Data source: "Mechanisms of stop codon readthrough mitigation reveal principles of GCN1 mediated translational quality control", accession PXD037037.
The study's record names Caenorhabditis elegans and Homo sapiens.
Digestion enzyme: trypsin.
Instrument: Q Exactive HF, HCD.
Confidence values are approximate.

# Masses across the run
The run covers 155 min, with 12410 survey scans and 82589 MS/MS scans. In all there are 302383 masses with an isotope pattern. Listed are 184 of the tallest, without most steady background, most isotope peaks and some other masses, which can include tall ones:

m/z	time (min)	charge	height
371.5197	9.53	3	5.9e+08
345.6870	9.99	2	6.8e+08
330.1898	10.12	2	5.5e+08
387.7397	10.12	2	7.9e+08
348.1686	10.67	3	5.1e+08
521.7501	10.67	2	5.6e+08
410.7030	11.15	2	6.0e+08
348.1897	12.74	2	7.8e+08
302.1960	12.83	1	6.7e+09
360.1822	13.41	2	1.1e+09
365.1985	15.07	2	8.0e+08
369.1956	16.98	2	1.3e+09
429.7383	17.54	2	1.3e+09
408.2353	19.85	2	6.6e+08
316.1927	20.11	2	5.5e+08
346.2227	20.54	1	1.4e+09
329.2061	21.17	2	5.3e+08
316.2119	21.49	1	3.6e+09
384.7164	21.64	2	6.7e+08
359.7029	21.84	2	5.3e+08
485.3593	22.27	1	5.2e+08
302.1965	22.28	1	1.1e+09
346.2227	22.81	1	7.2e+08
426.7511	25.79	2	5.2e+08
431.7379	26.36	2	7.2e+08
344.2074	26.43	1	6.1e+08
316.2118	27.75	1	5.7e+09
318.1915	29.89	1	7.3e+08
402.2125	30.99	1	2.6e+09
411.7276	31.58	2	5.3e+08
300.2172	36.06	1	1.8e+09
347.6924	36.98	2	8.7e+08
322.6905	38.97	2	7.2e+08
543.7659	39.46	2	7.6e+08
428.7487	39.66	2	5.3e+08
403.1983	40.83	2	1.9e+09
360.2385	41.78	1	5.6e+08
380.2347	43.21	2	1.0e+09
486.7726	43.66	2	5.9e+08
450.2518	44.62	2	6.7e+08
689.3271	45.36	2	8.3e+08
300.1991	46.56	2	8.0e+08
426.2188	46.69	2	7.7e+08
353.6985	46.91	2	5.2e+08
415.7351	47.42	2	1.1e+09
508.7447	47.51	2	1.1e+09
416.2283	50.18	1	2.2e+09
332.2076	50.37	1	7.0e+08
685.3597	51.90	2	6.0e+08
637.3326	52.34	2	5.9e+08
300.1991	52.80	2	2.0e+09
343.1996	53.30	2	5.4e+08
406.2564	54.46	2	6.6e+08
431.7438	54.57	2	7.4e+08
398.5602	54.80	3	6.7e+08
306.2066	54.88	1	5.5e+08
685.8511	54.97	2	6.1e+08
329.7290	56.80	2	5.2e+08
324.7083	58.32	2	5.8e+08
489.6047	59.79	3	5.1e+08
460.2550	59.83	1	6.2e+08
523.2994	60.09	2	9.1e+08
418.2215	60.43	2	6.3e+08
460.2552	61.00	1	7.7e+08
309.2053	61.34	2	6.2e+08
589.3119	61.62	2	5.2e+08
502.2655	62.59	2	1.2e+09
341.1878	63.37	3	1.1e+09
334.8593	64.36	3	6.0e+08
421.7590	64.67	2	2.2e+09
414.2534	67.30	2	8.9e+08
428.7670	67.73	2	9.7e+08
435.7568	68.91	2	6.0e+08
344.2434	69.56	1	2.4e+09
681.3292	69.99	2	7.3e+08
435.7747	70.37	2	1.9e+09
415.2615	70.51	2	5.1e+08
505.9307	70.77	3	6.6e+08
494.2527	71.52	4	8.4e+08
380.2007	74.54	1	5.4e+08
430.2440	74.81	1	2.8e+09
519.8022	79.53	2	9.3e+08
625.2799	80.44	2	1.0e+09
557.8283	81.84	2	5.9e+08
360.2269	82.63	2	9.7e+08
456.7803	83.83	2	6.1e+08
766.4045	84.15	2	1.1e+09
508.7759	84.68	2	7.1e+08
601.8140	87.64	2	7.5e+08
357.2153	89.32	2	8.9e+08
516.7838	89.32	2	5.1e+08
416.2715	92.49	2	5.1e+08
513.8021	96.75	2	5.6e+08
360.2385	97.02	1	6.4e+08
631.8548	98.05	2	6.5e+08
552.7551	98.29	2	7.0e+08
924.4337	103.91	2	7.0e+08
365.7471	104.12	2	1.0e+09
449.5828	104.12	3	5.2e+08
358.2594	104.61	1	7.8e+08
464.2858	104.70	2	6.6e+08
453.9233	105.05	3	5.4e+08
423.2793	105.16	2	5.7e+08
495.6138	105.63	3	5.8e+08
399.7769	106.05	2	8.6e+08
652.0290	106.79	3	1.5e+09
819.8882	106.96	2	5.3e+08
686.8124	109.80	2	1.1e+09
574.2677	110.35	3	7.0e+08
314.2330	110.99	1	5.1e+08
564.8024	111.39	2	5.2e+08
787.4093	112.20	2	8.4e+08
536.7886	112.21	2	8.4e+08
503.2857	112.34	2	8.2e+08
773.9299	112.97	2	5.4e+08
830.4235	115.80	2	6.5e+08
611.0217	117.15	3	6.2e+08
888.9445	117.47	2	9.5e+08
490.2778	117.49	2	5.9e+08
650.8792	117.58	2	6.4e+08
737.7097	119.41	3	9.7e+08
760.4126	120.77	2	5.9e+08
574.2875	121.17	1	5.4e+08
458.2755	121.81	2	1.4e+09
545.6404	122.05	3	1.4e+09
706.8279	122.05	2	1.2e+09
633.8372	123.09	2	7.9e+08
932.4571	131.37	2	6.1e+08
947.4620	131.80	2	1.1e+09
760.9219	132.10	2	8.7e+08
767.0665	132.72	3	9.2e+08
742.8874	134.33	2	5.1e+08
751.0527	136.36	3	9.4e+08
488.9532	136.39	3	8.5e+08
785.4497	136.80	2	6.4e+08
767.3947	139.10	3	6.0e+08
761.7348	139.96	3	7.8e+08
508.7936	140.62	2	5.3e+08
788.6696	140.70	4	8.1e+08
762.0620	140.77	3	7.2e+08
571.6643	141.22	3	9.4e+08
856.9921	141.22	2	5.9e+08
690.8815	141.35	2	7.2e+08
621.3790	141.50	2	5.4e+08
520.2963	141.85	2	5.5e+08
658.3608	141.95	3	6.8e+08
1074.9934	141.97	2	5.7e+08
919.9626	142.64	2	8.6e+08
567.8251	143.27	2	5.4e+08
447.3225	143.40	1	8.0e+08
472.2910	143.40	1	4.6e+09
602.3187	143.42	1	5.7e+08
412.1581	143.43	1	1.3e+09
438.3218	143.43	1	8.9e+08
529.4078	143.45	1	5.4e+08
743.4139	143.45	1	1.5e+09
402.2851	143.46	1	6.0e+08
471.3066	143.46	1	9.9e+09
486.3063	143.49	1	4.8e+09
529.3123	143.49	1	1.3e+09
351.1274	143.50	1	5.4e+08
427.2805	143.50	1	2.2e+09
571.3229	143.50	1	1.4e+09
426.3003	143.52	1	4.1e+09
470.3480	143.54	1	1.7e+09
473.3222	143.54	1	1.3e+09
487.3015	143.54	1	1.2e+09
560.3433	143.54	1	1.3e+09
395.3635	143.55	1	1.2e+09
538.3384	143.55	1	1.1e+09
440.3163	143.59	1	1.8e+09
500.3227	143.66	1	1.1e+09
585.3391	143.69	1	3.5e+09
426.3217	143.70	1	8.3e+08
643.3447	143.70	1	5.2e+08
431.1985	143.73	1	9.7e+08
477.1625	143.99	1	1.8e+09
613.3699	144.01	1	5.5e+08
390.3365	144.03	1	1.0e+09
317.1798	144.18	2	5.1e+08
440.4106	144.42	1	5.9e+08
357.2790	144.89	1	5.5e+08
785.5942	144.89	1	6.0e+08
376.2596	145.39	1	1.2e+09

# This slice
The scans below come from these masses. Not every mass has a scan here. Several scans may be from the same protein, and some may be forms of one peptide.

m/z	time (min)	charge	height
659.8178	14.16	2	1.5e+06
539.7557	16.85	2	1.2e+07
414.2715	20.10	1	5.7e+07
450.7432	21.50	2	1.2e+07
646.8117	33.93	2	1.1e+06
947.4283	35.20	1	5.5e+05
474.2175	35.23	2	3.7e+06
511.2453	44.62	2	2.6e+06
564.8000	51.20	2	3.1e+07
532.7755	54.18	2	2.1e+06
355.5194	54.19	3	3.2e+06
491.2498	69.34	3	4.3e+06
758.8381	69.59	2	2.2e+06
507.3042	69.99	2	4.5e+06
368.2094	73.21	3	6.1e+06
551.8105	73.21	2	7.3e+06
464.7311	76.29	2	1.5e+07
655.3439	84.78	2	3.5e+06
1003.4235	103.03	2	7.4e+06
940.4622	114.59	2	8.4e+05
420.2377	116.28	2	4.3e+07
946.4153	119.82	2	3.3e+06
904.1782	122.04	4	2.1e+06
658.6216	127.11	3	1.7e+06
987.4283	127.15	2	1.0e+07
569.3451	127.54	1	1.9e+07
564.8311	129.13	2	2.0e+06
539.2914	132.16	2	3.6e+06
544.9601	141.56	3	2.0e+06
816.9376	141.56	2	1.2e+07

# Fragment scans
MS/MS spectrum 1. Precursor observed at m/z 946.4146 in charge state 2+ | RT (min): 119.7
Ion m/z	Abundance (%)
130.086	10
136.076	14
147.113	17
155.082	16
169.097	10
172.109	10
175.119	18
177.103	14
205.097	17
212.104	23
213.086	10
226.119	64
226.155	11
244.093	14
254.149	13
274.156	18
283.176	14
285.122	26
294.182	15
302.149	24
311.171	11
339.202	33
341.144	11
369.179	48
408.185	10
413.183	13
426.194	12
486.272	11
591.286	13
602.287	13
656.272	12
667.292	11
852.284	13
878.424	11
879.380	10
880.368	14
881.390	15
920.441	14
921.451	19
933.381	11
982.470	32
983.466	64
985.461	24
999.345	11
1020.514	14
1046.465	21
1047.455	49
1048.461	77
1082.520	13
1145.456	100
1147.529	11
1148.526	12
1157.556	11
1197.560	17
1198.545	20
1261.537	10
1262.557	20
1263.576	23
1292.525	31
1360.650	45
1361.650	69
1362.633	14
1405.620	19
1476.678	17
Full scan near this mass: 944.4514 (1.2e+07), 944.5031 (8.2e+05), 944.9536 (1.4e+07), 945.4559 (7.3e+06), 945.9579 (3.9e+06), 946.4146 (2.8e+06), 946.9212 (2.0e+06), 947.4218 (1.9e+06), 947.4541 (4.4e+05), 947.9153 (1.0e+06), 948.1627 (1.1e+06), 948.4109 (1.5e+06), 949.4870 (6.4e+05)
Peak annotations: 130.086 = y1-NH3; 136.076 = immonium Y; 147.113 = y1; 244.093 = b3-H2O; 294.182 = y2; 341.144 = b4-H2O; 656.272 = y5; 933.381 = y7; 1145.456 = y9; 1292.525 = y10; 1405.620 = y11
Putative peptide: SSSPQLFPDNYSC[Carbamidomethyl]DFK 90%

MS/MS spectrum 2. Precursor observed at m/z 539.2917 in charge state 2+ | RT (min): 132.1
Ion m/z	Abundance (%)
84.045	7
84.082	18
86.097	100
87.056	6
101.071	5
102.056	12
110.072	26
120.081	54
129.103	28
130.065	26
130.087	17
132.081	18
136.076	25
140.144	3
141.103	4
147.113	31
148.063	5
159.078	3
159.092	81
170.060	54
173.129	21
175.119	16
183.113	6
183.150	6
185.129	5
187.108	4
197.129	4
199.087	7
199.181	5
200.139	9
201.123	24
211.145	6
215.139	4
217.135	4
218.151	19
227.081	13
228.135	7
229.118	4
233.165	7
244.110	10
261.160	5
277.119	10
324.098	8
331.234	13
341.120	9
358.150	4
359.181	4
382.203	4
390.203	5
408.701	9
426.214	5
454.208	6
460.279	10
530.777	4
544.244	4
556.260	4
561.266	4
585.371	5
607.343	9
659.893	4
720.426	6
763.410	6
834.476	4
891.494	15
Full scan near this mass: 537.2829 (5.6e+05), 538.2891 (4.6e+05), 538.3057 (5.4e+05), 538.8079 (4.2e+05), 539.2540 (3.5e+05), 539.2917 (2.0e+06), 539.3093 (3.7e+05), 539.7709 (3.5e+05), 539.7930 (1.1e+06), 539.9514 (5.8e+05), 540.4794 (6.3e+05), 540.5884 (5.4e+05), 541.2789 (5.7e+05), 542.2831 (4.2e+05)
Peak annotations: 84.045 = immonium E-H2O; 84.082 = immonium K-NH3; 86.097 = immonium L/I; 87.056 = immonium N; 102.056 = immonium E; 120.081 = immonium F; 129.103 = y1-H2O; 130.087 = y1-NH3; 147.113 = y1; 159.092 = immonium W; 185.129 = IA internal; 200.139 = y2-H2O; 201.123 = y2-NH3; 218.151 = y2; 228.135 = NL internal; 233.165 = LF-CO internal; 244.110 = b2; 261.160 = LF internal; 277.119 = FE internal; 331.234 = y3; 341.120 = b3-NH3; 358.150 = b3; 390.203 = LFE internal; 454.208 = b4-NH3; 460.279 = y4; 530.777 = precursor-NH3++; 607.343 = y5; 720.426 = y6; 834.476 = y7; 891.494 = y8
Putative peptide: WGNLFEIAK 99%

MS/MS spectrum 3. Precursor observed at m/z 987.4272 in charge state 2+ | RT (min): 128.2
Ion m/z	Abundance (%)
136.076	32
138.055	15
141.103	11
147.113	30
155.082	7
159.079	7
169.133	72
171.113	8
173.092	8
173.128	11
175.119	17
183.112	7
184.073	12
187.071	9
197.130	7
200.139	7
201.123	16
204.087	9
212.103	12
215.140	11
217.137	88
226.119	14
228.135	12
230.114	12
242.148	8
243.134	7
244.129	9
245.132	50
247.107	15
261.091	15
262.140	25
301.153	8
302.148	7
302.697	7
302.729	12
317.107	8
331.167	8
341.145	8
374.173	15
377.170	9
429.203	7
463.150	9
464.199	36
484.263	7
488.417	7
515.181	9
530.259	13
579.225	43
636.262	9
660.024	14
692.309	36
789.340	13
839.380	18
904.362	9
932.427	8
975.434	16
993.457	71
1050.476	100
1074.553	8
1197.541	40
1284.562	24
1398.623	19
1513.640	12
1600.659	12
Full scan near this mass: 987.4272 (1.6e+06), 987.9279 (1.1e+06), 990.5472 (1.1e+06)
Peak annotations: 147.113 = y1; 155.082 = GP internal; 212.103 = GPG internal; 217.137 = a2; 244.129 = y2-H2O; 245.132 = b2; 261.091 = ME internal; 262.140 = y2; 302.148 = FGP internal; 317.107 = SDN internal; 374.173 = b3; 377.170 = y3; 463.150 = MESD internal; 464.199 = y4; 530.259 = PGFLD internal; 579.225 = y5; 692.309 = y6; 839.380 = y7; 975.434 = y9-H2O; 993.457 = y9; 1050.476 = y10; 1197.541 = y11; 1284.562 = y12; 1398.623 = y13; 1513.640 = y14; 1600.659 = y15
Putative peptide: LMESDNSFGPGFLDSDDK 99%

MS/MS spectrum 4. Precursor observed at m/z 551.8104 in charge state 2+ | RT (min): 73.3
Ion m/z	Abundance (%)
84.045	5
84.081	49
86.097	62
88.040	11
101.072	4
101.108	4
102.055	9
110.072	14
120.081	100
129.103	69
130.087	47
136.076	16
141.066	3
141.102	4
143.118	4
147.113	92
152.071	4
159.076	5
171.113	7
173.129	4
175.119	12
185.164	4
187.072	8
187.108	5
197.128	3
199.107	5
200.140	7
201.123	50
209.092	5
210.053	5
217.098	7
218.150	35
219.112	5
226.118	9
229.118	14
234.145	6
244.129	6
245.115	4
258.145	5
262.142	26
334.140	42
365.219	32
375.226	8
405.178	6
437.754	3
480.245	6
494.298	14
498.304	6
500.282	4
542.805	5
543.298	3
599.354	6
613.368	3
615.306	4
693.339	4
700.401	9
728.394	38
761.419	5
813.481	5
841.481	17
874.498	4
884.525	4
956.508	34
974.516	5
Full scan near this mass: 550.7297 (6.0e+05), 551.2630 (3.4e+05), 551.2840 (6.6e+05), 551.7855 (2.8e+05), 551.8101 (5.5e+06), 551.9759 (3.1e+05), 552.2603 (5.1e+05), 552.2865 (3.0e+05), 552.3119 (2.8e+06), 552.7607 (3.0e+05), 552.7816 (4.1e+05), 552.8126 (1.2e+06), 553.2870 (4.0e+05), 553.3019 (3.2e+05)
Peak annotations: 84.045 = immonium E-H2O; 84.081 = immonium K-NH3; 86.097 = immonium L/I; 88.040 = a1; 101.108 = immonium K; 102.055 = immonium E; 129.103 = y1-H2O; 130.087 = y1-NH3; 147.113 = y1; 201.123 = a2; 229.118 = b2; 244.129 = y2-H2O; 245.115 = y2-NH3; 262.142 = y2; 375.226 = y3; 437.754 = y7++; 494.298 = y8++; 498.304 = b4; 500.282 = LRTE internal; 542.805 = precursor-H2O++; 543.298 = precursor-NH3++; 599.354 = b5; 700.401 = a6; 728.394 = b6; 761.419 = y6; 813.481 = a7; 841.481 = b7; 874.498 = y7; 956.508 = b8
Putative peptide: DLLRTELDK 99%

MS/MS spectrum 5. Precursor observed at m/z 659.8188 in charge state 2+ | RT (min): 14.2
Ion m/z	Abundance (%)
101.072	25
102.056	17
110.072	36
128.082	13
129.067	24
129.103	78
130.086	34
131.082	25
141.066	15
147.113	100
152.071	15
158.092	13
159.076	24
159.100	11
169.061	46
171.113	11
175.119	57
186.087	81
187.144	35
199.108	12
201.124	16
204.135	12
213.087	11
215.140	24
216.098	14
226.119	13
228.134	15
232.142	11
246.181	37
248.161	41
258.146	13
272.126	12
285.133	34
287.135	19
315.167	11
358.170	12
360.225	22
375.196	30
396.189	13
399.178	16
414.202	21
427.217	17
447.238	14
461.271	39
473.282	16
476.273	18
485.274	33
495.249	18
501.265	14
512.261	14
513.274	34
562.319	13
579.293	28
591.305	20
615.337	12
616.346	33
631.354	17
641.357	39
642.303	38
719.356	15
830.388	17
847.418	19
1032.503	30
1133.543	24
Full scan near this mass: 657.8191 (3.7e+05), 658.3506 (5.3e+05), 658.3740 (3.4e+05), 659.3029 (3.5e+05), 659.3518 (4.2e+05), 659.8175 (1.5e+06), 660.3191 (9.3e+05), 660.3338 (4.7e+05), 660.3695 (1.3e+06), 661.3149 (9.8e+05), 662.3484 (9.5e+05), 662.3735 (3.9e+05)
Peak annotations: 101.072 = immonium Q; 102.056 = immonium E; 129.103 = y1-H2O; 130.086 = y1-NH3; 147.113 = y1; 158.092 = a2; 169.061 = b2-NH3; 186.087 = b2; 246.181 = y2; 287.135 = b3; 476.273 = y4; 591.305 = y5; 719.356 = y6; 830.388 = y7-NH3; 847.418 = y7; 1032.503 = y9; 1133.543 = y10
Putative peptide: GQTGQQQDTEVK 99%

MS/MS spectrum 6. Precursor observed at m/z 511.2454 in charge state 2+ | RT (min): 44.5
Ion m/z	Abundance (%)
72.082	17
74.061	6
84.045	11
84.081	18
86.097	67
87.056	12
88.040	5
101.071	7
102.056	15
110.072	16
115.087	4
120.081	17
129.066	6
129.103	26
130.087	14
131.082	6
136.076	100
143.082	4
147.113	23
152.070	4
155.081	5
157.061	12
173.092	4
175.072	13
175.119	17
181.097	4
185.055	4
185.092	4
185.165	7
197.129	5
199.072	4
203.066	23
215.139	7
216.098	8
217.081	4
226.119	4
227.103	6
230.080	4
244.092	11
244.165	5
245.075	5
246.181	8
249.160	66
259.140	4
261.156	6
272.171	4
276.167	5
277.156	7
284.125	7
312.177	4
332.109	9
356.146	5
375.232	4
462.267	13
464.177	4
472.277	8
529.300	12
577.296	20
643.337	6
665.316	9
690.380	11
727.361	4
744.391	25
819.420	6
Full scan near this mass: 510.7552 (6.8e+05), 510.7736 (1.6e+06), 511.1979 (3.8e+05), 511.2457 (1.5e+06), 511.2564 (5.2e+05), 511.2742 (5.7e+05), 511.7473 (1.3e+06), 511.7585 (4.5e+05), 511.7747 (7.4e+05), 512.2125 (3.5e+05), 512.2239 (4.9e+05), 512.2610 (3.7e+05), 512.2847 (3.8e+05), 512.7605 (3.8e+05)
Peak annotations: 72.082 = immonium V; 74.061 = immonium T; 84.045 = immonium E-H2O; 86.097 = immonium L/I; 88.040 = immonium D; 102.056 = immonium E; 175.072 = a2; 175.119 = y1; 185.055 = b2-H2O; 203.066 = b2; 259.140 = y2-NH3; 276.167 = y2; 332.109 = b3; 375.232 = y3; 462.267 = y4; 577.296 = y5; 690.380 = y6; 819.420 = y7
Putative peptide: SDELDSVTR 99%
Probably co-isolated: YITNGPEVK (2+, m/z 510.77): 147.113 = y1; 246.181 = y2; 277.156 = b2; 472.277 = y4; 529.300 = y5; 643.337 = y6; 744.391 = y7

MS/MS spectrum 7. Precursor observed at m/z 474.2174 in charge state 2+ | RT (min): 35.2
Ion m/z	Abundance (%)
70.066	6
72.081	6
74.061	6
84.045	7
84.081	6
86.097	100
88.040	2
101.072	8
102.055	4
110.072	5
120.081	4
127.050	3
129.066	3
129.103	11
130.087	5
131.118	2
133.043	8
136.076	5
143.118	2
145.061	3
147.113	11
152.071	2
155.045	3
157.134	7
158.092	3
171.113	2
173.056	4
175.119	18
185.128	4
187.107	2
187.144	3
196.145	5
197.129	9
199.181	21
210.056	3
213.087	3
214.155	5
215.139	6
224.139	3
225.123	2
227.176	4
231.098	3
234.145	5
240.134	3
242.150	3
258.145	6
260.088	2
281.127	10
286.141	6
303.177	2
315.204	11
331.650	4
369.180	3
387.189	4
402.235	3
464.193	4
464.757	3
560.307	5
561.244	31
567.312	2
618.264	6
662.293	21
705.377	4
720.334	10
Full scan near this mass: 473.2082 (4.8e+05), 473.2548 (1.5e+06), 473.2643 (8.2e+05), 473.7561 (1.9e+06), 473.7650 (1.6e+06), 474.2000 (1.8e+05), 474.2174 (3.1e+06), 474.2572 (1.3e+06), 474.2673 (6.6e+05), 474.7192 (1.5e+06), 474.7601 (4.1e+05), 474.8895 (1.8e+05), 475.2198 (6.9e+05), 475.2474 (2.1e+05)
Peak annotations: 70.066 = immonium P; 74.061 = immonium T; 86.097 = immonium L/I; 88.040 = a1; 133.043 = immonium C(cam); 143.118 = GI-CO internal; 145.061 = a2; 155.045 = b2-H2O; 158.092 = y1-NH3; 171.113 = GI internal; 173.056 = b2; 175.119 = y1; 187.144 = IT-CO internal; 197.129 = IT-H2O internal; 215.139 = IT internal; 258.145 = a3; 281.127 = y4++; 286.141 = b3; 331.650 = y5++; 369.180 = b4-H2O; 387.189 = b4; 464.193 = y3; 561.244 = y4; 662.293 = y5
Putative peptide: DGITPC[Carbamidomethyl]Q[Deamidated]R 98%

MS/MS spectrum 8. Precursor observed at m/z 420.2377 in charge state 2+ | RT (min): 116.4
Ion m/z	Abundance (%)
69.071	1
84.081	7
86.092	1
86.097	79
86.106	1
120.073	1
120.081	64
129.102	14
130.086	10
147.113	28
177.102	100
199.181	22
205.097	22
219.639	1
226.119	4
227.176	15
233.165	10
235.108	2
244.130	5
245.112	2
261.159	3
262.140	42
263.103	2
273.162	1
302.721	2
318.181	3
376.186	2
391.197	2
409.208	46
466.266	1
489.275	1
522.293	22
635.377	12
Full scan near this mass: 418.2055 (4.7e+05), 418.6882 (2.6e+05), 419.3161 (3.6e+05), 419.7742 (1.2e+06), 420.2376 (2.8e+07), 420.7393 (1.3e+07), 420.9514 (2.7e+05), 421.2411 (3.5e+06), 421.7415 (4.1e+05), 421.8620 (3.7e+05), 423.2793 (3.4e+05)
Peak annotations: 84.081 = immonium K-NH3; 86.097 = immonium L/I; 120.081 = immonium F; 129.102 = y1-H2O; 130.086 = y1-NH3; 147.113 = y1; 177.102 = a2; 199.181 = LL-CO internal; 205.097 = b2; 227.176 = LL internal; 233.165 = FL-CO internal; 235.108 = FD-CO internal; 244.130 = y2-H2O; 245.112 = y2-NH3; 261.159 = FL internal; 262.140 = y2; 263.103 = FD internal; 318.181 = b3; 376.186 = LFD internal; 391.197 = y3-H2O; 409.208 = y3; 522.293 = y4; 635.377 = y5
Putative peptide: GFLLFDK 50%; GFIIFDK 50%
Mass alone cannot separate the I and L versions.

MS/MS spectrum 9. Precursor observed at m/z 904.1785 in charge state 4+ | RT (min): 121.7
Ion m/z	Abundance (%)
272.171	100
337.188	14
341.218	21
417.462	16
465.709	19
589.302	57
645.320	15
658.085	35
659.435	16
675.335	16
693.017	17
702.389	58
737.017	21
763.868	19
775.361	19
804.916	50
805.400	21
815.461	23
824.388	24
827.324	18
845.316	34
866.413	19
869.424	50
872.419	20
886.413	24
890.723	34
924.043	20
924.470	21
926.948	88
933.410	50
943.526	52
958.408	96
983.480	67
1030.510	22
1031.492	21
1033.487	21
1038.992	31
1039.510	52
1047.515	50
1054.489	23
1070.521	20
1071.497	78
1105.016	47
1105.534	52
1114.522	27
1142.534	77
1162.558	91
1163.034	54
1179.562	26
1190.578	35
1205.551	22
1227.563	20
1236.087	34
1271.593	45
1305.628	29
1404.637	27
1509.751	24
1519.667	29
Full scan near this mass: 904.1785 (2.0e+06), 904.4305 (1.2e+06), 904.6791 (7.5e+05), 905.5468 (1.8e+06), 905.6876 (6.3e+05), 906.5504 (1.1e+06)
Peak annotations: 589.302 = y5; 702.389 = y6; 737.017 = y18+++; 775.361 = y19+++; 804.916 = y13++; 815.461 = y7; 824.388 = y20+++; 827.324 = b7-H2O; 845.316 = b7; 869.424 = y14++; 890.723 = b22+++; 926.948 = y15++; 933.410 = b23+++; 943.526 = y8; 958.408 = b8; 983.480 = y16++; 1038.992 = y17-NH3++; 1047.515 = y17++; 1054.489 = b9-NH3; 1071.497 = b9; 1105.016 = y18++; 1142.534 = b10; 1162.558 = y19++; 1227.563 = y20-NH3++; 1236.087 = y20++; 1271.593 = y21++; 1404.637 = b12; 1519.667 = b13
Putative peptide: EEADRDELLAFDDQLDEHRQEDQLIANTQR as its M+1 isotope 99%

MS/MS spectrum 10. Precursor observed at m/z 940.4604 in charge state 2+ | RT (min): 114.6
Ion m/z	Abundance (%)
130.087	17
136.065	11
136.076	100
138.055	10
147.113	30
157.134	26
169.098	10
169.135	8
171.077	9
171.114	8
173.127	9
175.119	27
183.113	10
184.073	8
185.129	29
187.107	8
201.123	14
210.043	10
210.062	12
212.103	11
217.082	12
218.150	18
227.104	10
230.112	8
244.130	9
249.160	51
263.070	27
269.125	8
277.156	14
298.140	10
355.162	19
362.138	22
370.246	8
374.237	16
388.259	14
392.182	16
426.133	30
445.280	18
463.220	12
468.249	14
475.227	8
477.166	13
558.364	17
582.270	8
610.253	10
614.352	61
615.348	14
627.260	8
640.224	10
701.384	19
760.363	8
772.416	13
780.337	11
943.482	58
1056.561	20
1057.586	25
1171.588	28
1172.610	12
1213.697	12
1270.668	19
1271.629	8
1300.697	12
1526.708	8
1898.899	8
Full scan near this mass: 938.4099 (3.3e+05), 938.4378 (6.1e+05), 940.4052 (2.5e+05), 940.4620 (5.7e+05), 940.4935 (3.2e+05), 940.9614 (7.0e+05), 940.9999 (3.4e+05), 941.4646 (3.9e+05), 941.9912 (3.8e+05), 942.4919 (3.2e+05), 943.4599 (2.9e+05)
Peak annotations: 130.087 = y1-NH3; 136.076 = immonium Y; 147.113 = y1; 157.134 = a2; 171.114 = IG internal; 185.129 = b2; 227.104 = PE internal; 249.160 = IY-CO internal; 263.070 = DM[Oxidation] internal; 277.156 = IY internal; 355.162 = PEQ internal; 362.138 = DM[Oxidation]V internal; 370.246 = y3-H2O; 388.259 = y3; 392.182 = IYD internal; 426.133 = YDM[Oxidation] internal; 463.220 = b4; 468.249 = PEQL internal; 477.166 = DM[Oxidation]VD internal; 610.253 = b5; 614.352 = y5; 701.384 = y6; 772.416 = y7; 943.482 = y9; 1056.561 = y10; 1171.588 = y11; 1270.668 = y12
Putative peptide: AIYDM[Oxidation]VDIGNASPEQLK 99%

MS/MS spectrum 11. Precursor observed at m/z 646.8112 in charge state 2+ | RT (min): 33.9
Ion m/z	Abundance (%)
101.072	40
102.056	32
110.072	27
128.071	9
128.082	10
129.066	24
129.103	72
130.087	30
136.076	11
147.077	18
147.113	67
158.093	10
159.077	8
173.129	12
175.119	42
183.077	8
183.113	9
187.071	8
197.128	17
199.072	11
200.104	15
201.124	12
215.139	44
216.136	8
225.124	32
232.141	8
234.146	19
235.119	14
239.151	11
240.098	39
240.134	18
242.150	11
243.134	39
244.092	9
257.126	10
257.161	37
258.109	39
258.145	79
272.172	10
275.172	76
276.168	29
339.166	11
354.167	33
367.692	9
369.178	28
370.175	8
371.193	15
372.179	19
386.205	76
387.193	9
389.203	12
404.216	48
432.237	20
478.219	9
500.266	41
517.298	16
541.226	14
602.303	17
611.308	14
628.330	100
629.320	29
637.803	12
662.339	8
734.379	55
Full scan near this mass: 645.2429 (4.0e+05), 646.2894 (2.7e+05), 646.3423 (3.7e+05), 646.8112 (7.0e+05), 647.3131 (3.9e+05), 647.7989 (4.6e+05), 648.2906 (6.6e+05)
Peak annotations: 101.072 = a1; 102.056 = immonium E; 129.103 = y1-H2O; 130.087 = y1-NH3; 147.113 = y1; 216.136 = y2-H2O; 234.146 = y2; 240.098 = b2-NH3; 257.126 = b2; 339.166 = b3-NH3; 387.193 = y7-NH3++; 478.219 = y4; 637.803 = precursor-H2O++; 662.339 = y6
Putative peptide: QQVM[Oxidation]QAIDESK 60%

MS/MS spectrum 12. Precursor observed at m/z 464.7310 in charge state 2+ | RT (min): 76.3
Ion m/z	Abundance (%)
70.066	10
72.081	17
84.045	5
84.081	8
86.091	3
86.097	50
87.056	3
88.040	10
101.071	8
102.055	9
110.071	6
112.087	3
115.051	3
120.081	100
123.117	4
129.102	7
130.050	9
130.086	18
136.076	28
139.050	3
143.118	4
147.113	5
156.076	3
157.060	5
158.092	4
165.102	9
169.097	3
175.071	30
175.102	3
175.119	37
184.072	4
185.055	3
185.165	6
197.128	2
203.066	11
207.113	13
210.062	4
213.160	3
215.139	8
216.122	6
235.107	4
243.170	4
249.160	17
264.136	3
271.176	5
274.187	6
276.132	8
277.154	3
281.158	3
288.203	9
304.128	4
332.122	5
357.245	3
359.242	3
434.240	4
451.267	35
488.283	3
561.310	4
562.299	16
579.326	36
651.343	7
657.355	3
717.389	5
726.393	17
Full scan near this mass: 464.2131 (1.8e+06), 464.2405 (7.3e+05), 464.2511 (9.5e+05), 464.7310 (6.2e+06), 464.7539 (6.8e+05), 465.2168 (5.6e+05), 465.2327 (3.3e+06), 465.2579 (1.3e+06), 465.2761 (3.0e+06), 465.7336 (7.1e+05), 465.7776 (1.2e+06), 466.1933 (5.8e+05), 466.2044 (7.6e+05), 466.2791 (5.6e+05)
Peak annotations: 84.045 = immonium Q-NH3; 86.097 = immonium L/I; 88.040 = a1; 101.071 = immonium Q; 112.087 = immonium R-NH3; 120.081 = immonium F; 136.076 = immonium Y; 158.092 = y1-NH3; 175.071 = a2; 175.119 = y1; 185.055 = b2-H2O; 203.066 = b2; 207.113 = SF-CO internal; 235.107 = SF internal; 249.160 = YL-CO internal; 271.176 = y2-NH3; 276.132 = FQ internal; 277.154 = YL internal; 288.203 = y2; 332.122 = b3-H2O; 434.240 = y3-NH3; 451.267 = y3; 562.299 = y4-NH3; 579.326 = y4; 726.393 = y5
Putative peptide: DSFQYLR 90%

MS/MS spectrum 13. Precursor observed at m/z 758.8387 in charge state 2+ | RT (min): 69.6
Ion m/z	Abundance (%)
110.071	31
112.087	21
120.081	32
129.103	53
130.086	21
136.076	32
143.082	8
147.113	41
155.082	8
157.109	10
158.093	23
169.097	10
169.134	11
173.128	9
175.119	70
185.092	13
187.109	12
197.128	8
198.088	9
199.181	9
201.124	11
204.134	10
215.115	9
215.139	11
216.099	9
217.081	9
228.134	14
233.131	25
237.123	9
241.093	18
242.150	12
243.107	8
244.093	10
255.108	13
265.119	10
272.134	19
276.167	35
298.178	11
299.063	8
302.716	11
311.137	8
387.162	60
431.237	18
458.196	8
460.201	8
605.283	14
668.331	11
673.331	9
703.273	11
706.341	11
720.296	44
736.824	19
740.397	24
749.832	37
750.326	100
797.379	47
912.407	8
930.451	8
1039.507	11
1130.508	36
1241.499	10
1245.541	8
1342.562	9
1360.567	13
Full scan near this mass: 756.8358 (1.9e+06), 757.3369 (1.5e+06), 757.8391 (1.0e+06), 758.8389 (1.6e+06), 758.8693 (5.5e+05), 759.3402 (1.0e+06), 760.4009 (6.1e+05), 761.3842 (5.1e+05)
Peak annotations: 112.087 = immonium R-NH3; 120.081 = immonium F; 157.109 = y1-H2O; 158.093 = y1-NH3; 175.119 = y1; 215.115 = y2-NH3; 255.108 = b2-NH3; 272.134 = b2; 387.162 = b3; 458.196 = b4; 668.331 = y6; 703.273 = b6-NH3; 720.296 = b6; 749.832 = precursor-H2O++; 750.326 = precursor-NH3++; 797.379 = y7; 912.407 = y8; 1130.508 = y10; 1245.541 = y11; 1342.562 = b12; 1360.567 = y12
Putative peptide: RDDAFDETTSFGR 99%

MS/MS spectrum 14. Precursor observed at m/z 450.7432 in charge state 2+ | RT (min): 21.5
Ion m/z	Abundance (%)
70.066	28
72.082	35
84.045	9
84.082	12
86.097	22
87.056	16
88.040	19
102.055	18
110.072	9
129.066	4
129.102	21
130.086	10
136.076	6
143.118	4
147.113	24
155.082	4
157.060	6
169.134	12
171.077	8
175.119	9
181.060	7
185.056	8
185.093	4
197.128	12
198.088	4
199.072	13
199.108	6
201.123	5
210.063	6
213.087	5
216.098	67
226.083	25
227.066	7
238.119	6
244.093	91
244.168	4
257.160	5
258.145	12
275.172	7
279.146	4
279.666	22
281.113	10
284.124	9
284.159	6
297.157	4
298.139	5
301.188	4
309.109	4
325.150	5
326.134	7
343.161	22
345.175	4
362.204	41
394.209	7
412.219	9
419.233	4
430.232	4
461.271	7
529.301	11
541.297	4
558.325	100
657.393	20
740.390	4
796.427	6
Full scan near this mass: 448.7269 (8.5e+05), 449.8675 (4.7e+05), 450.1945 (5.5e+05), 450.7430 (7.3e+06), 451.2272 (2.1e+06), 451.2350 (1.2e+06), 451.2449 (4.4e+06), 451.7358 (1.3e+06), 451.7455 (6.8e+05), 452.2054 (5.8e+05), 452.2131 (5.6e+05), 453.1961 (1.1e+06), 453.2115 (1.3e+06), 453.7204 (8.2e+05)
Peak annotations: 70.066 = immonium P; 72.082 = immonium V; 84.045 = immonium E-H2O; 84.082 = immonium K-NH3; 87.056 = a1; 102.055 = immonium E; 129.102 = y1-H2O; 130.086 = y1-NH3; 147.113 = y1; 169.134 = VP-CO internal; 197.128 = VP internal; 216.098 = a2; 226.083 = b2-H2O; 227.066 = b2-NH3; 244.093 = b2; 257.160 = y2-H2O; 258.145 = y2-NH3; 275.172 = y2; 279.666 = y5++; 284.159 = PVS internal; 325.150 = b3-H2O; 326.134 = b3-NH3; 343.161 = b3; 345.175 = y3-NH3; 362.204 = y3; 412.219 = PVSQ internal; 461.271 = y4; 541.297 = y5-NH3; 558.325 = y5; 657.393 = y6
Putative peptide: NEVPVSQK 99%

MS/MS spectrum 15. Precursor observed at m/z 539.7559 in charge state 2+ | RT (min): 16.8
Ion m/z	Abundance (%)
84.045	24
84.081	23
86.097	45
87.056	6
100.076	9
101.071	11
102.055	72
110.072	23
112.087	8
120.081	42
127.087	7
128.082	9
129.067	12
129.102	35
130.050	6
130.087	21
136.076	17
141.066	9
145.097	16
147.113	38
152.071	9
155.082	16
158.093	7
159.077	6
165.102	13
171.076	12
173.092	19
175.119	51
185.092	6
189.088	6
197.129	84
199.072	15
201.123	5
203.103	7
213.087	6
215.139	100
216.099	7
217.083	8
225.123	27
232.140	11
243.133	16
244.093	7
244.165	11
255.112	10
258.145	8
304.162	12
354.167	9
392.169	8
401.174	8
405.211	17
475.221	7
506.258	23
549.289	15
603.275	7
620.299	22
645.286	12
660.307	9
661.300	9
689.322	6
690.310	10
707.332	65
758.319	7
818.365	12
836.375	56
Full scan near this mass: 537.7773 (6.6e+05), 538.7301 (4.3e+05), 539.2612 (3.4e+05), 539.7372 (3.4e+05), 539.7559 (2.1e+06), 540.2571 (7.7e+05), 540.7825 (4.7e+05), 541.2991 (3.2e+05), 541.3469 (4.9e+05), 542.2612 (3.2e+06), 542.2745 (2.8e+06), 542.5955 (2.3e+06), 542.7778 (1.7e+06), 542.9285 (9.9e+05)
Peak annotations: 84.045 = immonium E-H2O; 86.097 = immonium L/I; 87.056 = immonium N; 102.055 = a1; 112.087 = immonium R-NH3; 158.093 = y1-NH3; 175.119 = y1; 185.092 = TT-H2O internal; 189.088 = ES-CO internal; 199.072 = ES-H2O internal; 203.103 = TT internal; 215.139 = a2; 216.099 = NT internal; 217.083 = ES internal; 225.123 = b2-H2O; 243.133 = b2; 304.162 = y2; 354.167 = y6++; 405.211 = y3; 506.258 = y4; 603.275 = y5-NH3; 620.299 = y5; 689.322 = y6-H2O; 690.310 = y6-NH3; 707.332 = y6; 758.319 = b7-NH3; 818.365 = y7-H2O; 836.375 = y7
Putative peptide: ELESNTTER 99%

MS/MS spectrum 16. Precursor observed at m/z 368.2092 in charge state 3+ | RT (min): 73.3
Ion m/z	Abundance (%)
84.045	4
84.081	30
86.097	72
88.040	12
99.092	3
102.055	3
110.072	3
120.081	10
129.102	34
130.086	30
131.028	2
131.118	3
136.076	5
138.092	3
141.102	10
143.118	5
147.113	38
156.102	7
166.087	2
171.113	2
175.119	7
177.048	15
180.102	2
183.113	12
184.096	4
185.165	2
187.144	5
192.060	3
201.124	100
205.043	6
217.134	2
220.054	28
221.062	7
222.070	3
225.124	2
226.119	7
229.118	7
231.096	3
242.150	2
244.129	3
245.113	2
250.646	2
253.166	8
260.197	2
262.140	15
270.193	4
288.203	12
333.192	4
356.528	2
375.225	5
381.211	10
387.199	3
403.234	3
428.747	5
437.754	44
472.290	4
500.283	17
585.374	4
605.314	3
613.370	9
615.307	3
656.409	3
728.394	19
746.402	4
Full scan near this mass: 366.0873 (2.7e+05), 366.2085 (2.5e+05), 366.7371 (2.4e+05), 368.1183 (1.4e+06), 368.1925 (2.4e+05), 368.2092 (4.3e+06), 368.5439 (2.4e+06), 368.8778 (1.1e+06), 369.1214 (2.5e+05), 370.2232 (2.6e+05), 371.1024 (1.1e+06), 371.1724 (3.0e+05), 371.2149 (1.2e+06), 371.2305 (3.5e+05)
The same neutral mass as scan 4, at another charge and at about the same time. Shared peaks include that scan's b2, b6, y1, y2, y3 and y7++.
Peak annotations: 84.045 = immonium E-H2O; 84.081 = immonium K-NH3; 86.097 = immonium L/I; 88.040 = a1; 102.055 = immonium E; 129.102 = y1-H2O; 130.086 = y1-NH3; 147.113 = y1; 201.124 = a2; 229.118 = b2; 231.096 = TE internal; 244.129 = y2-H2O; 245.113 = y2-NH3; 262.140 = y2; 270.193 = LR internal; 375.225 = y3; 381.211 = y6++; 387.199 = RTE internal; 428.747 = y7-H2O++; 437.754 = y7++; 500.283 = LRTE internal; 605.314 = y5; 728.394 = b6
Putative peptide: DLLRTELDK 99%

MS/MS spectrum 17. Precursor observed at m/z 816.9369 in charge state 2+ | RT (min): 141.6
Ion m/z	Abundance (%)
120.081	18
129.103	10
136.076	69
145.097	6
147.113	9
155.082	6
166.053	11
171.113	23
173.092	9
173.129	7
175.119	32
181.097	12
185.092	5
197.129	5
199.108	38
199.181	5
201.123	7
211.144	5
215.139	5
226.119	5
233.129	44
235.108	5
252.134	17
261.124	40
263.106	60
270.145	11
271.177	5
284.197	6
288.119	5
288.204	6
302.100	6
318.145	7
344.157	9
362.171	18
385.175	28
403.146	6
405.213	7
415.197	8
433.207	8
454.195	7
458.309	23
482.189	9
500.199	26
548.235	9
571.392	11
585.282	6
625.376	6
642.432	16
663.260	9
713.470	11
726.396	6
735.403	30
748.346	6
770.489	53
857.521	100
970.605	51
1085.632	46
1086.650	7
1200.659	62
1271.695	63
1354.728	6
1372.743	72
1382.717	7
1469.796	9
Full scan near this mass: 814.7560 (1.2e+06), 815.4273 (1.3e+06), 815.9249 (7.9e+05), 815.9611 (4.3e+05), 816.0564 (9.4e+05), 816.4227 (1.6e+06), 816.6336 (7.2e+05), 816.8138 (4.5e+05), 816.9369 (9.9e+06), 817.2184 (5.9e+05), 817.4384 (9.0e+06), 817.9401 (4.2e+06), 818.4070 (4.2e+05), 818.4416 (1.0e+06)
Peak annotations: 136.076 = immonium Y; 145.097 = TA-CO internal; 155.082 = TA-H2O internal; 171.113 = IG internal; 173.092 = TA internal; 173.129 = LS-CO internal; 175.119 = y1; 181.097 = PT-H2O internal; 199.108 = PT internal; 201.123 = LS internal; 233.129 = a2; 252.134 = PTA-H2O internal; 261.124 = b2; 270.145 = PTA internal; 271.177 = y2-NH3; 284.197 = IGL internal; 288.119 = TAD internal; 288.204 = y2; 302.100 = ADD internal; 344.157 = b3-H2O; 362.171 = b3; 385.175 = PTAD internal; 403.146 = TADD internal; 405.213 = a4; 415.197 = b4-H2O; 433.207 = b4; 458.309 = y4; 500.199 = PTADD internal; 548.235 = b5; 571.392 = y5; 642.432 = y6; 663.260 = b6; 713.470 = y7; 726.396 = y15-H2O++; 735.403 = y15++; 770.489 = y8; 857.521 = y9; 970.605 = y10; 1085.632 = y11; 1200.659 = y12; 1271.695 = y13; 1354.728 = y14-H2O; 1372.743 = y14; 1469.796 = y15
Putative peptide: YPTADDLSGAAIGLLR 99%

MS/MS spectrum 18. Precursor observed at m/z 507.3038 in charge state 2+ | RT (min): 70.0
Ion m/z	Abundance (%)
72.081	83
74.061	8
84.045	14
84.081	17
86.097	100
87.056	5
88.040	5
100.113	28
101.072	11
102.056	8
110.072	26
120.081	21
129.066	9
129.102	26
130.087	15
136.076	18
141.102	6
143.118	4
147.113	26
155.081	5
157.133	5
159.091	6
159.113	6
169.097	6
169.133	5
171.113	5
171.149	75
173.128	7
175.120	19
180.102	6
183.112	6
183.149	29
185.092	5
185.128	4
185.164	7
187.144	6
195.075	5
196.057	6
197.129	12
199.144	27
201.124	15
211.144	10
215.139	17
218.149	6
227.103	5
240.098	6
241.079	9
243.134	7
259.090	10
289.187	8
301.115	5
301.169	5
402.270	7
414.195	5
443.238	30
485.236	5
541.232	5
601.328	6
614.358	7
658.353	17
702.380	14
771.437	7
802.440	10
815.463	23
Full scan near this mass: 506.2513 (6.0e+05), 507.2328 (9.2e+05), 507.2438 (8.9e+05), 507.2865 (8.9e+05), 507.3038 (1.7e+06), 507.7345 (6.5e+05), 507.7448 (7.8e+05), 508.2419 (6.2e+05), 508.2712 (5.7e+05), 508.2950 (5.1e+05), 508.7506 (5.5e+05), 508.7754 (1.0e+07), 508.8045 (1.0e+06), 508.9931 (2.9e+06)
Peak annotations: 72.081 = immonium V; 84.045 = immonium E-H2O; 84.081 = immonium K-NH3; 86.097 = immonium L/I; 87.056 = immonium N; 102.056 = immonium E; 129.102 = y1-H2O; 130.087 = y1-NH3; 143.118 = LG-CO internal; 147.113 = y1; 157.133 = LA-CO internal; 171.113 = LG internal; 171.149 = a2; 185.128 = LA internal; 199.144 = b2; 201.124 = y2-NH3; 215.139 = EL-CO internal; 218.149 = y2; 243.134 = EL internal; 289.187 = y3; 301.115 = GNE internal; 402.270 = y4; 414.195 = LGNE internal; 702.380 = y7; 815.463 = y8
Putative peptide: VVLGNELAAK 99%

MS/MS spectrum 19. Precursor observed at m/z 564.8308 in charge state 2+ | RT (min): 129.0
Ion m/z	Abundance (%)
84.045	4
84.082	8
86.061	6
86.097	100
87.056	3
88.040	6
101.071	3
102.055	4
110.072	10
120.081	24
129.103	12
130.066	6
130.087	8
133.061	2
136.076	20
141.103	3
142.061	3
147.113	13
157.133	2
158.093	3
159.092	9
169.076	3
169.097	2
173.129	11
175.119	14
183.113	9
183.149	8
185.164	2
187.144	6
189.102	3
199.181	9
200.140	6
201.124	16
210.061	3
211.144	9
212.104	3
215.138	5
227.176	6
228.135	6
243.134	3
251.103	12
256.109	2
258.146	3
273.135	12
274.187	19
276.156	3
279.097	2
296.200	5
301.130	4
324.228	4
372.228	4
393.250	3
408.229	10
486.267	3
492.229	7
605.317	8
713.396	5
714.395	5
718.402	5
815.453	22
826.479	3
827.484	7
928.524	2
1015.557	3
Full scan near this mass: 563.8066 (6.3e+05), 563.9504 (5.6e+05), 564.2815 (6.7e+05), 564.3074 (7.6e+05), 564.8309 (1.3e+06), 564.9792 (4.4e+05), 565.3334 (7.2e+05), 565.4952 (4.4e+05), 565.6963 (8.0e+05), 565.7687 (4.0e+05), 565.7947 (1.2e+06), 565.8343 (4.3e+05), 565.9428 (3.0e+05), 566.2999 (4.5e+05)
Peak annotations: 84.045 = immonium E-H2O; 84.082 = immonium K-NH3; 86.097 = immonium L/I; 102.055 = immonium E; 129.103 = y1-H2O; 130.087 = y1-NH3; 147.113 = y1; 173.129 = a2; 183.113 = b2-H2O; 183.149 = LP-CO internal; 199.181 = LL-CO internal; 201.124 = b2; 211.144 = LP internal; 227.176 = LL internal; 258.146 = y2-H2O; 276.156 = y2; 296.200 = b3-H2O; 324.228 = LPL internal; 393.250 = b4-H2O; 408.229 = y7++; 492.229 = y4; 605.317 = y5; 718.402 = y6; 815.453 = y7; 928.524 = y8; 1015.557 = y9
Putative peptide: ISLPLLSEEK 99%

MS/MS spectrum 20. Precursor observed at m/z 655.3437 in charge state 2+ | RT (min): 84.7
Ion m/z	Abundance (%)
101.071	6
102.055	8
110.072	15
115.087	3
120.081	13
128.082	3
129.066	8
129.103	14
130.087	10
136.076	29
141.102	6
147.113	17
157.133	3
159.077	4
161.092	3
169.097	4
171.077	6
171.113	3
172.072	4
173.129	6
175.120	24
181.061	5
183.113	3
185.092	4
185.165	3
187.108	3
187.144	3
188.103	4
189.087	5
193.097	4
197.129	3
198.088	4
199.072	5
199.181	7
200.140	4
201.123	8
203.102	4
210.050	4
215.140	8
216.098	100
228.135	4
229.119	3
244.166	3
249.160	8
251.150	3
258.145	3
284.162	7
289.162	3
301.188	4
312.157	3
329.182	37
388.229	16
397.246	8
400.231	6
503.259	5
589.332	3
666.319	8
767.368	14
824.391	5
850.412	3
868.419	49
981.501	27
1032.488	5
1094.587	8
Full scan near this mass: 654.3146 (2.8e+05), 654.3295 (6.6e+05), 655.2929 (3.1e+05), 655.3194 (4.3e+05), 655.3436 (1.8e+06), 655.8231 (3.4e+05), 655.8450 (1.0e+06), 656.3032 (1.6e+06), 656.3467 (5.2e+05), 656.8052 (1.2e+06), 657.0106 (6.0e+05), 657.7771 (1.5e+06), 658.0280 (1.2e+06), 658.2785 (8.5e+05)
Peak annotations: 136.076 = immonium Y; 175.120 = y1; 185.092 = TT-H2O internal; 187.144 = IT-CO internal; 188.103 = a2; 197.129 = IT-H2O internal; 198.088 = b2-H2O; 199.072 = b2-NH3; 200.140 = NL-CO internal; 203.102 = TT internal; 215.140 = IT internal; 216.098 = b2; 228.135 = NL internal; 289.162 = y2; 301.188 = a3; 312.157 = b3-NH3; 329.182 = b3; 388.229 = y3; 503.259 = y4; 666.319 = y5; 767.368 = y6; 850.412 = y7-H2O; 868.419 = y7; 981.501 = y8; 1094.587 = y9
Putative peptide: TNLITTYDVNR 99%

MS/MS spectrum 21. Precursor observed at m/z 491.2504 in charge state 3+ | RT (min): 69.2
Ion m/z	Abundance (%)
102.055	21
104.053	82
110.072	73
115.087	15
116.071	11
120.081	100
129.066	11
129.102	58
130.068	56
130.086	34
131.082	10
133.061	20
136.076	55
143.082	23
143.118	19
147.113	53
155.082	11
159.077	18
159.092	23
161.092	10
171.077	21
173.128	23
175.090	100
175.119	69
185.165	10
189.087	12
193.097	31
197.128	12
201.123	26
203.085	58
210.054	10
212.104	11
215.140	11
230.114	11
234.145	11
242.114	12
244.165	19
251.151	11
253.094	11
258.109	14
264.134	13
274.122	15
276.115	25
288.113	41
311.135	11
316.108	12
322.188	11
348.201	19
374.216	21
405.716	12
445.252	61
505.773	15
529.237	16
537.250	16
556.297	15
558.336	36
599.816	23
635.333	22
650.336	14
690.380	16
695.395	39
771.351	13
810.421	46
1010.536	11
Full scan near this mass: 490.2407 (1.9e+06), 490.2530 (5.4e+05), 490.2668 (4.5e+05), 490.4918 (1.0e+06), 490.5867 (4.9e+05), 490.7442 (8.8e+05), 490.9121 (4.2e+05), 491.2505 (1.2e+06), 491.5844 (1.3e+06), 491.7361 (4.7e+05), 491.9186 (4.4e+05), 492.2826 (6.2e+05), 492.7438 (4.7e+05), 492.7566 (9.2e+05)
Peak annotations: 104.053 = immonium M; 110.072 = immonium H; 115.087 = AA-CO internal; 129.066 = AG internal; 131.082 = AS-CO internal; 143.082 = AA internal; 159.077 = AS internal; 161.092 = ST-CO internal; 171.077 = ST-H2O internal; 173.128 = SI-CO internal; 175.090 = a2; 175.119 = y1; 189.087 = ST internal; 201.123 = SI internal; 203.085 = b2; 212.104 = AAS-H2O internal; 230.114 = AAS internal; 251.151 = HL internal; 253.094 = DH internal; 274.122 = b3; 322.188 = HLA internal; 348.201 = y7++; 374.216 = y4; 405.716 = y8++; 445.252 = y5; 505.773 = y10++; 556.297 = y11++; 558.336 = y6; 599.816 = y12++; 635.333 = y13++; 695.395 = y7; 810.421 = y8; 1010.536 = y10
Putative peptide: MAASTSIDHLAGAAR 99%

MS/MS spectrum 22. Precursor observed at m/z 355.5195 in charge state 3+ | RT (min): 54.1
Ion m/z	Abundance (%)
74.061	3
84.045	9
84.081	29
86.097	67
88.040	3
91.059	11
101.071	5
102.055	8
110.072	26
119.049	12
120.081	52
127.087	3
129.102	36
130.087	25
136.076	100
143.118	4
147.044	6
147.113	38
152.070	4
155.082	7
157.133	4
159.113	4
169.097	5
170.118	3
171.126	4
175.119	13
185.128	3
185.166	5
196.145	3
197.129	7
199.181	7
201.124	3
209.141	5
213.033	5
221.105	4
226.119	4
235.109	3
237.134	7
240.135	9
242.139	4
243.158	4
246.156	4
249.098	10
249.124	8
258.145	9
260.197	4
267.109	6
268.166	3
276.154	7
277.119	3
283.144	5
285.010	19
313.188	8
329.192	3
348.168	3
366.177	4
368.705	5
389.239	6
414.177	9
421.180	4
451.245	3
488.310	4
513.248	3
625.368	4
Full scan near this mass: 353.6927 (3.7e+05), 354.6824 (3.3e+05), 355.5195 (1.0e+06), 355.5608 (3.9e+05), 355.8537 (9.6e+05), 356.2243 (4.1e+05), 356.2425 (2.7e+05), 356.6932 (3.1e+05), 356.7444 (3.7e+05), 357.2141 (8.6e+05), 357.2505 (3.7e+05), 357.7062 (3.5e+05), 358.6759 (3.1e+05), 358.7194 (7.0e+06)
Peak annotations: 74.061 = y1++; 84.045 = immonium E-H2O; 84.081 = immonium K-NH3; 86.097 = immonium L/I; 102.055 = immonium E; 110.072 = immonium H; 120.081 = immonium F; 129.102 = y1-H2O; 130.087 = y1-NH3; 136.076 = immonium Y; 147.113 = y1; 209.141 = HV-CO internal; 237.134 = HV internal; 249.098 = EH-H2O internal; 249.124 = FE-CO internal; 258.145 = y2-H2O; 267.109 = EH internal; 276.154 = y2; 277.119 = FE internal; 283.144 = a2; 313.188 = y5++; 348.168 = EHV-H2O internal; 366.177 = EHV internal; 368.705 = y6-H2O++; 389.239 = y3; 414.177 = FEH internal; 451.245 = y7++; 488.310 = y4; 513.248 = FEHV internal; 625.368 = y5
Putative peptide: YFEHVIEK 99%

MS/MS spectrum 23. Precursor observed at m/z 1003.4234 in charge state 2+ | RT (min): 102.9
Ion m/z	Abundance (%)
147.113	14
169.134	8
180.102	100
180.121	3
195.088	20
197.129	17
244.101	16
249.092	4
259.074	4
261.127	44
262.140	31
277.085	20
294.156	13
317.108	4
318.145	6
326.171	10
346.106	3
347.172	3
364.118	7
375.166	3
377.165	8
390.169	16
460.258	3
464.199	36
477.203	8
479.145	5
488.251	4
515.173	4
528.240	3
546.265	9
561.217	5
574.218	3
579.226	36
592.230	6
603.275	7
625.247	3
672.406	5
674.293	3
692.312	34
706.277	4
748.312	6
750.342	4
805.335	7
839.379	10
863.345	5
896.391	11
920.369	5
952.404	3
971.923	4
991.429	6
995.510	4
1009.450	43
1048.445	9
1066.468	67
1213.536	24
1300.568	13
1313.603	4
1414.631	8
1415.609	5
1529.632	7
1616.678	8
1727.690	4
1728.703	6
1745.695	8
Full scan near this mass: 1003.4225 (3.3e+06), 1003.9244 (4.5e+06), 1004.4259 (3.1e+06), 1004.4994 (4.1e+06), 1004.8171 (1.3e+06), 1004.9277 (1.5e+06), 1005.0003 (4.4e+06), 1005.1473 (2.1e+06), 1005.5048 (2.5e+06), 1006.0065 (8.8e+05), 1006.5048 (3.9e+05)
Compared with scan 3, the neutral mass is about 31.99 Da heavier. The peaks in common include that scan's y1, y2, y3, y4, y5, y6 and y7.
Peak annotations: 147.113 = y1; 197.129 = b2-CH4SO; 249.092 = M[Oxidation]E-CO internal; 259.074 = M[Oxidation]E-H2O internal; 261.127 = b2; 262.140 = y2; 277.085 = M[Oxidation]E internal; 317.108 = SDN internal; 318.145 = FGP[Oxidation] internal; 326.171 = b3-CH4SO; 346.106 = M[Oxidation]ES-H2O internal; 364.118 = M[Oxidation]ES internal; 375.166 = FGP[Oxidation]G internal; 377.165 = y3; 390.169 = b3; 464.199 = y4; 477.203 = b4; 479.145 = M[Oxidation]ESD internal; 561.217 = y5-H2O; 574.218 = b5-H2O; 579.226 = y5; 592.230 = b5; 674.293 = y6-H2O; 692.312 = y6; 706.277 = b6; 839.379 = y7; 896.391 = y8; 991.429 = y9-H2O; 1009.450 = y9; 1048.445 = y10-H2O; 1066.468 = y10; 1213.536 = y11; 1300.568 = y12; 1414.631 = y13; 1529.632 = y14; 1616.678 = y15; 1727.690 = b16-NH3; 1728.703 = y16-NH3; 1745.695 = y16
Putative peptide: LM[Oxidation]ESDNSFGP[Oxidation]GFLDSDDK 90%

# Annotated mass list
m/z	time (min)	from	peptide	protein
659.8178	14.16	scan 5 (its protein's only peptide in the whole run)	GQTGQQQDTEVK	hpo-35 (rests on one peptide)
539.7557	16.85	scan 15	ELESNTTER	vti-1
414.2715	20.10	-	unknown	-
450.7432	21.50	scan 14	NEVPVSQK	dpy-18
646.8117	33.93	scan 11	QQVM[Oxidation]QAIDESK (uncertain)	lex-1, if the peptide is right
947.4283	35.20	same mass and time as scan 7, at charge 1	DGITPC[Carbamidomethyl]Q[Deamidated]R	ttr-2 (or a close relative)
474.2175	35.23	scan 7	DGITPC[Carbamidomethyl]Q[Deamidated]R	ttr-2 (or a close relative)
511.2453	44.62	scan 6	SDELDSVTR	MRH domain-containing protein (Q09396)
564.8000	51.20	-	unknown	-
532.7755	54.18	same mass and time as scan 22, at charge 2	YFEHVIEK	lex-1
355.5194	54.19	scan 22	YFEHVIEK	lex-1
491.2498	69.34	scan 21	MAASTSIDHLAGAAR	F13E6.1
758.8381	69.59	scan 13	RDDAFDETTSFGR	C29F3.7
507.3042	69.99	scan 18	VVLGNELAAK	3'-5' exonuclease domain-containing protein (Q9NA69)
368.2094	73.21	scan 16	DLLRTELDK	F13E6.1
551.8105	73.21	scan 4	DLLRTELDK	F13E6.1
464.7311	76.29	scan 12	DSFQYLR	C29F3.7
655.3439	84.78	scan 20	TNLITTYDVNR	C29F3.7
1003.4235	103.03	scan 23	LM[Oxidation]ESDNSFGP[Oxidation]GFLDSDDK	ttr-2
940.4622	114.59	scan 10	AIYDM[Oxidation]VDIGNASPEQLK	MRH domain-containing protein (Q09396)
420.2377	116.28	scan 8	GFLLFDK (I or L uncertain)	C29F3.7
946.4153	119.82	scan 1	SSSPQLFPDNYSC[Carbamidomethyl]DFK	C29F3.7
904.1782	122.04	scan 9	EEADRDELLAFDDQLDEHRQEDQLIANTQR as its M+1 isotope	vti-1
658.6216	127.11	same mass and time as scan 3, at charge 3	LMESDNSFGPGFLDSDDK	ttr-2
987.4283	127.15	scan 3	LMESDNSFGPGFLDSDDK	ttr-2
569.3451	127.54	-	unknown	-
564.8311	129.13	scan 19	ISLPLLSEEK	3'-5' exonuclease domain-containing protein (Q9NA69)
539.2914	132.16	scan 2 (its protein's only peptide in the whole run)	WGNLFEIAK	lsy-2 (rests on one peptide)
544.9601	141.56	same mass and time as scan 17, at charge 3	YPTADDLSGAAIGLLR	dpy-18
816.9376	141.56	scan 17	YPTADDLSGAAIGLLR	dpy-18

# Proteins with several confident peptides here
- Scans 1, 8, 12, 13 and 20: 5 peptides of CUB-like domain-containing protein (C29F3.7, O17616). These scans cover residues 28-34, 50-65, 188-194, 317-327 and 357-369 of its 491 residues.
- Scans 3, 7 and 23: 2 peptides of Transthyretin-like protein 2 (ttr-2, P34500). These scans cover residues 47-64 and 100-107 of its 148 residues. 1 of the peptides could also come from a close relative.
- Scans 4, 16 and 21: 2 peptides of Uncharacterized protein F13E6.1 (F13E6.1, P55326). These scans cover residues 62-70 and 164-178 of its 195 residues.
- Scans 6 and 10: 2 peptides of MRH domain-containing protein (CELE_F48E8.4, Q09396). These scans cover residues 560-576 and 858-866 of its 905 residues.
- Scans 9 and 15: 2 peptides of t-SNARE coiled-coil homology domain-containing protein (vti-1, O18230). These scans cover residues 67-75 and 105-134 of its 224 residues.
- Scans 14 and 17: 2 peptides of Prolyl 4-hydroxylase subunit alpha-1 (dpy-18, Q10576). These scans cover residues 120-135 and 291-298 of its 559 residues.
- Scans 18 and 19: 2 peptides of 3'-5' exonuclease domain-containing protein (CELE_Y57A10A.13, Q9NA69). These scans cover residues 160-169 and 700-709 of its 710 residues.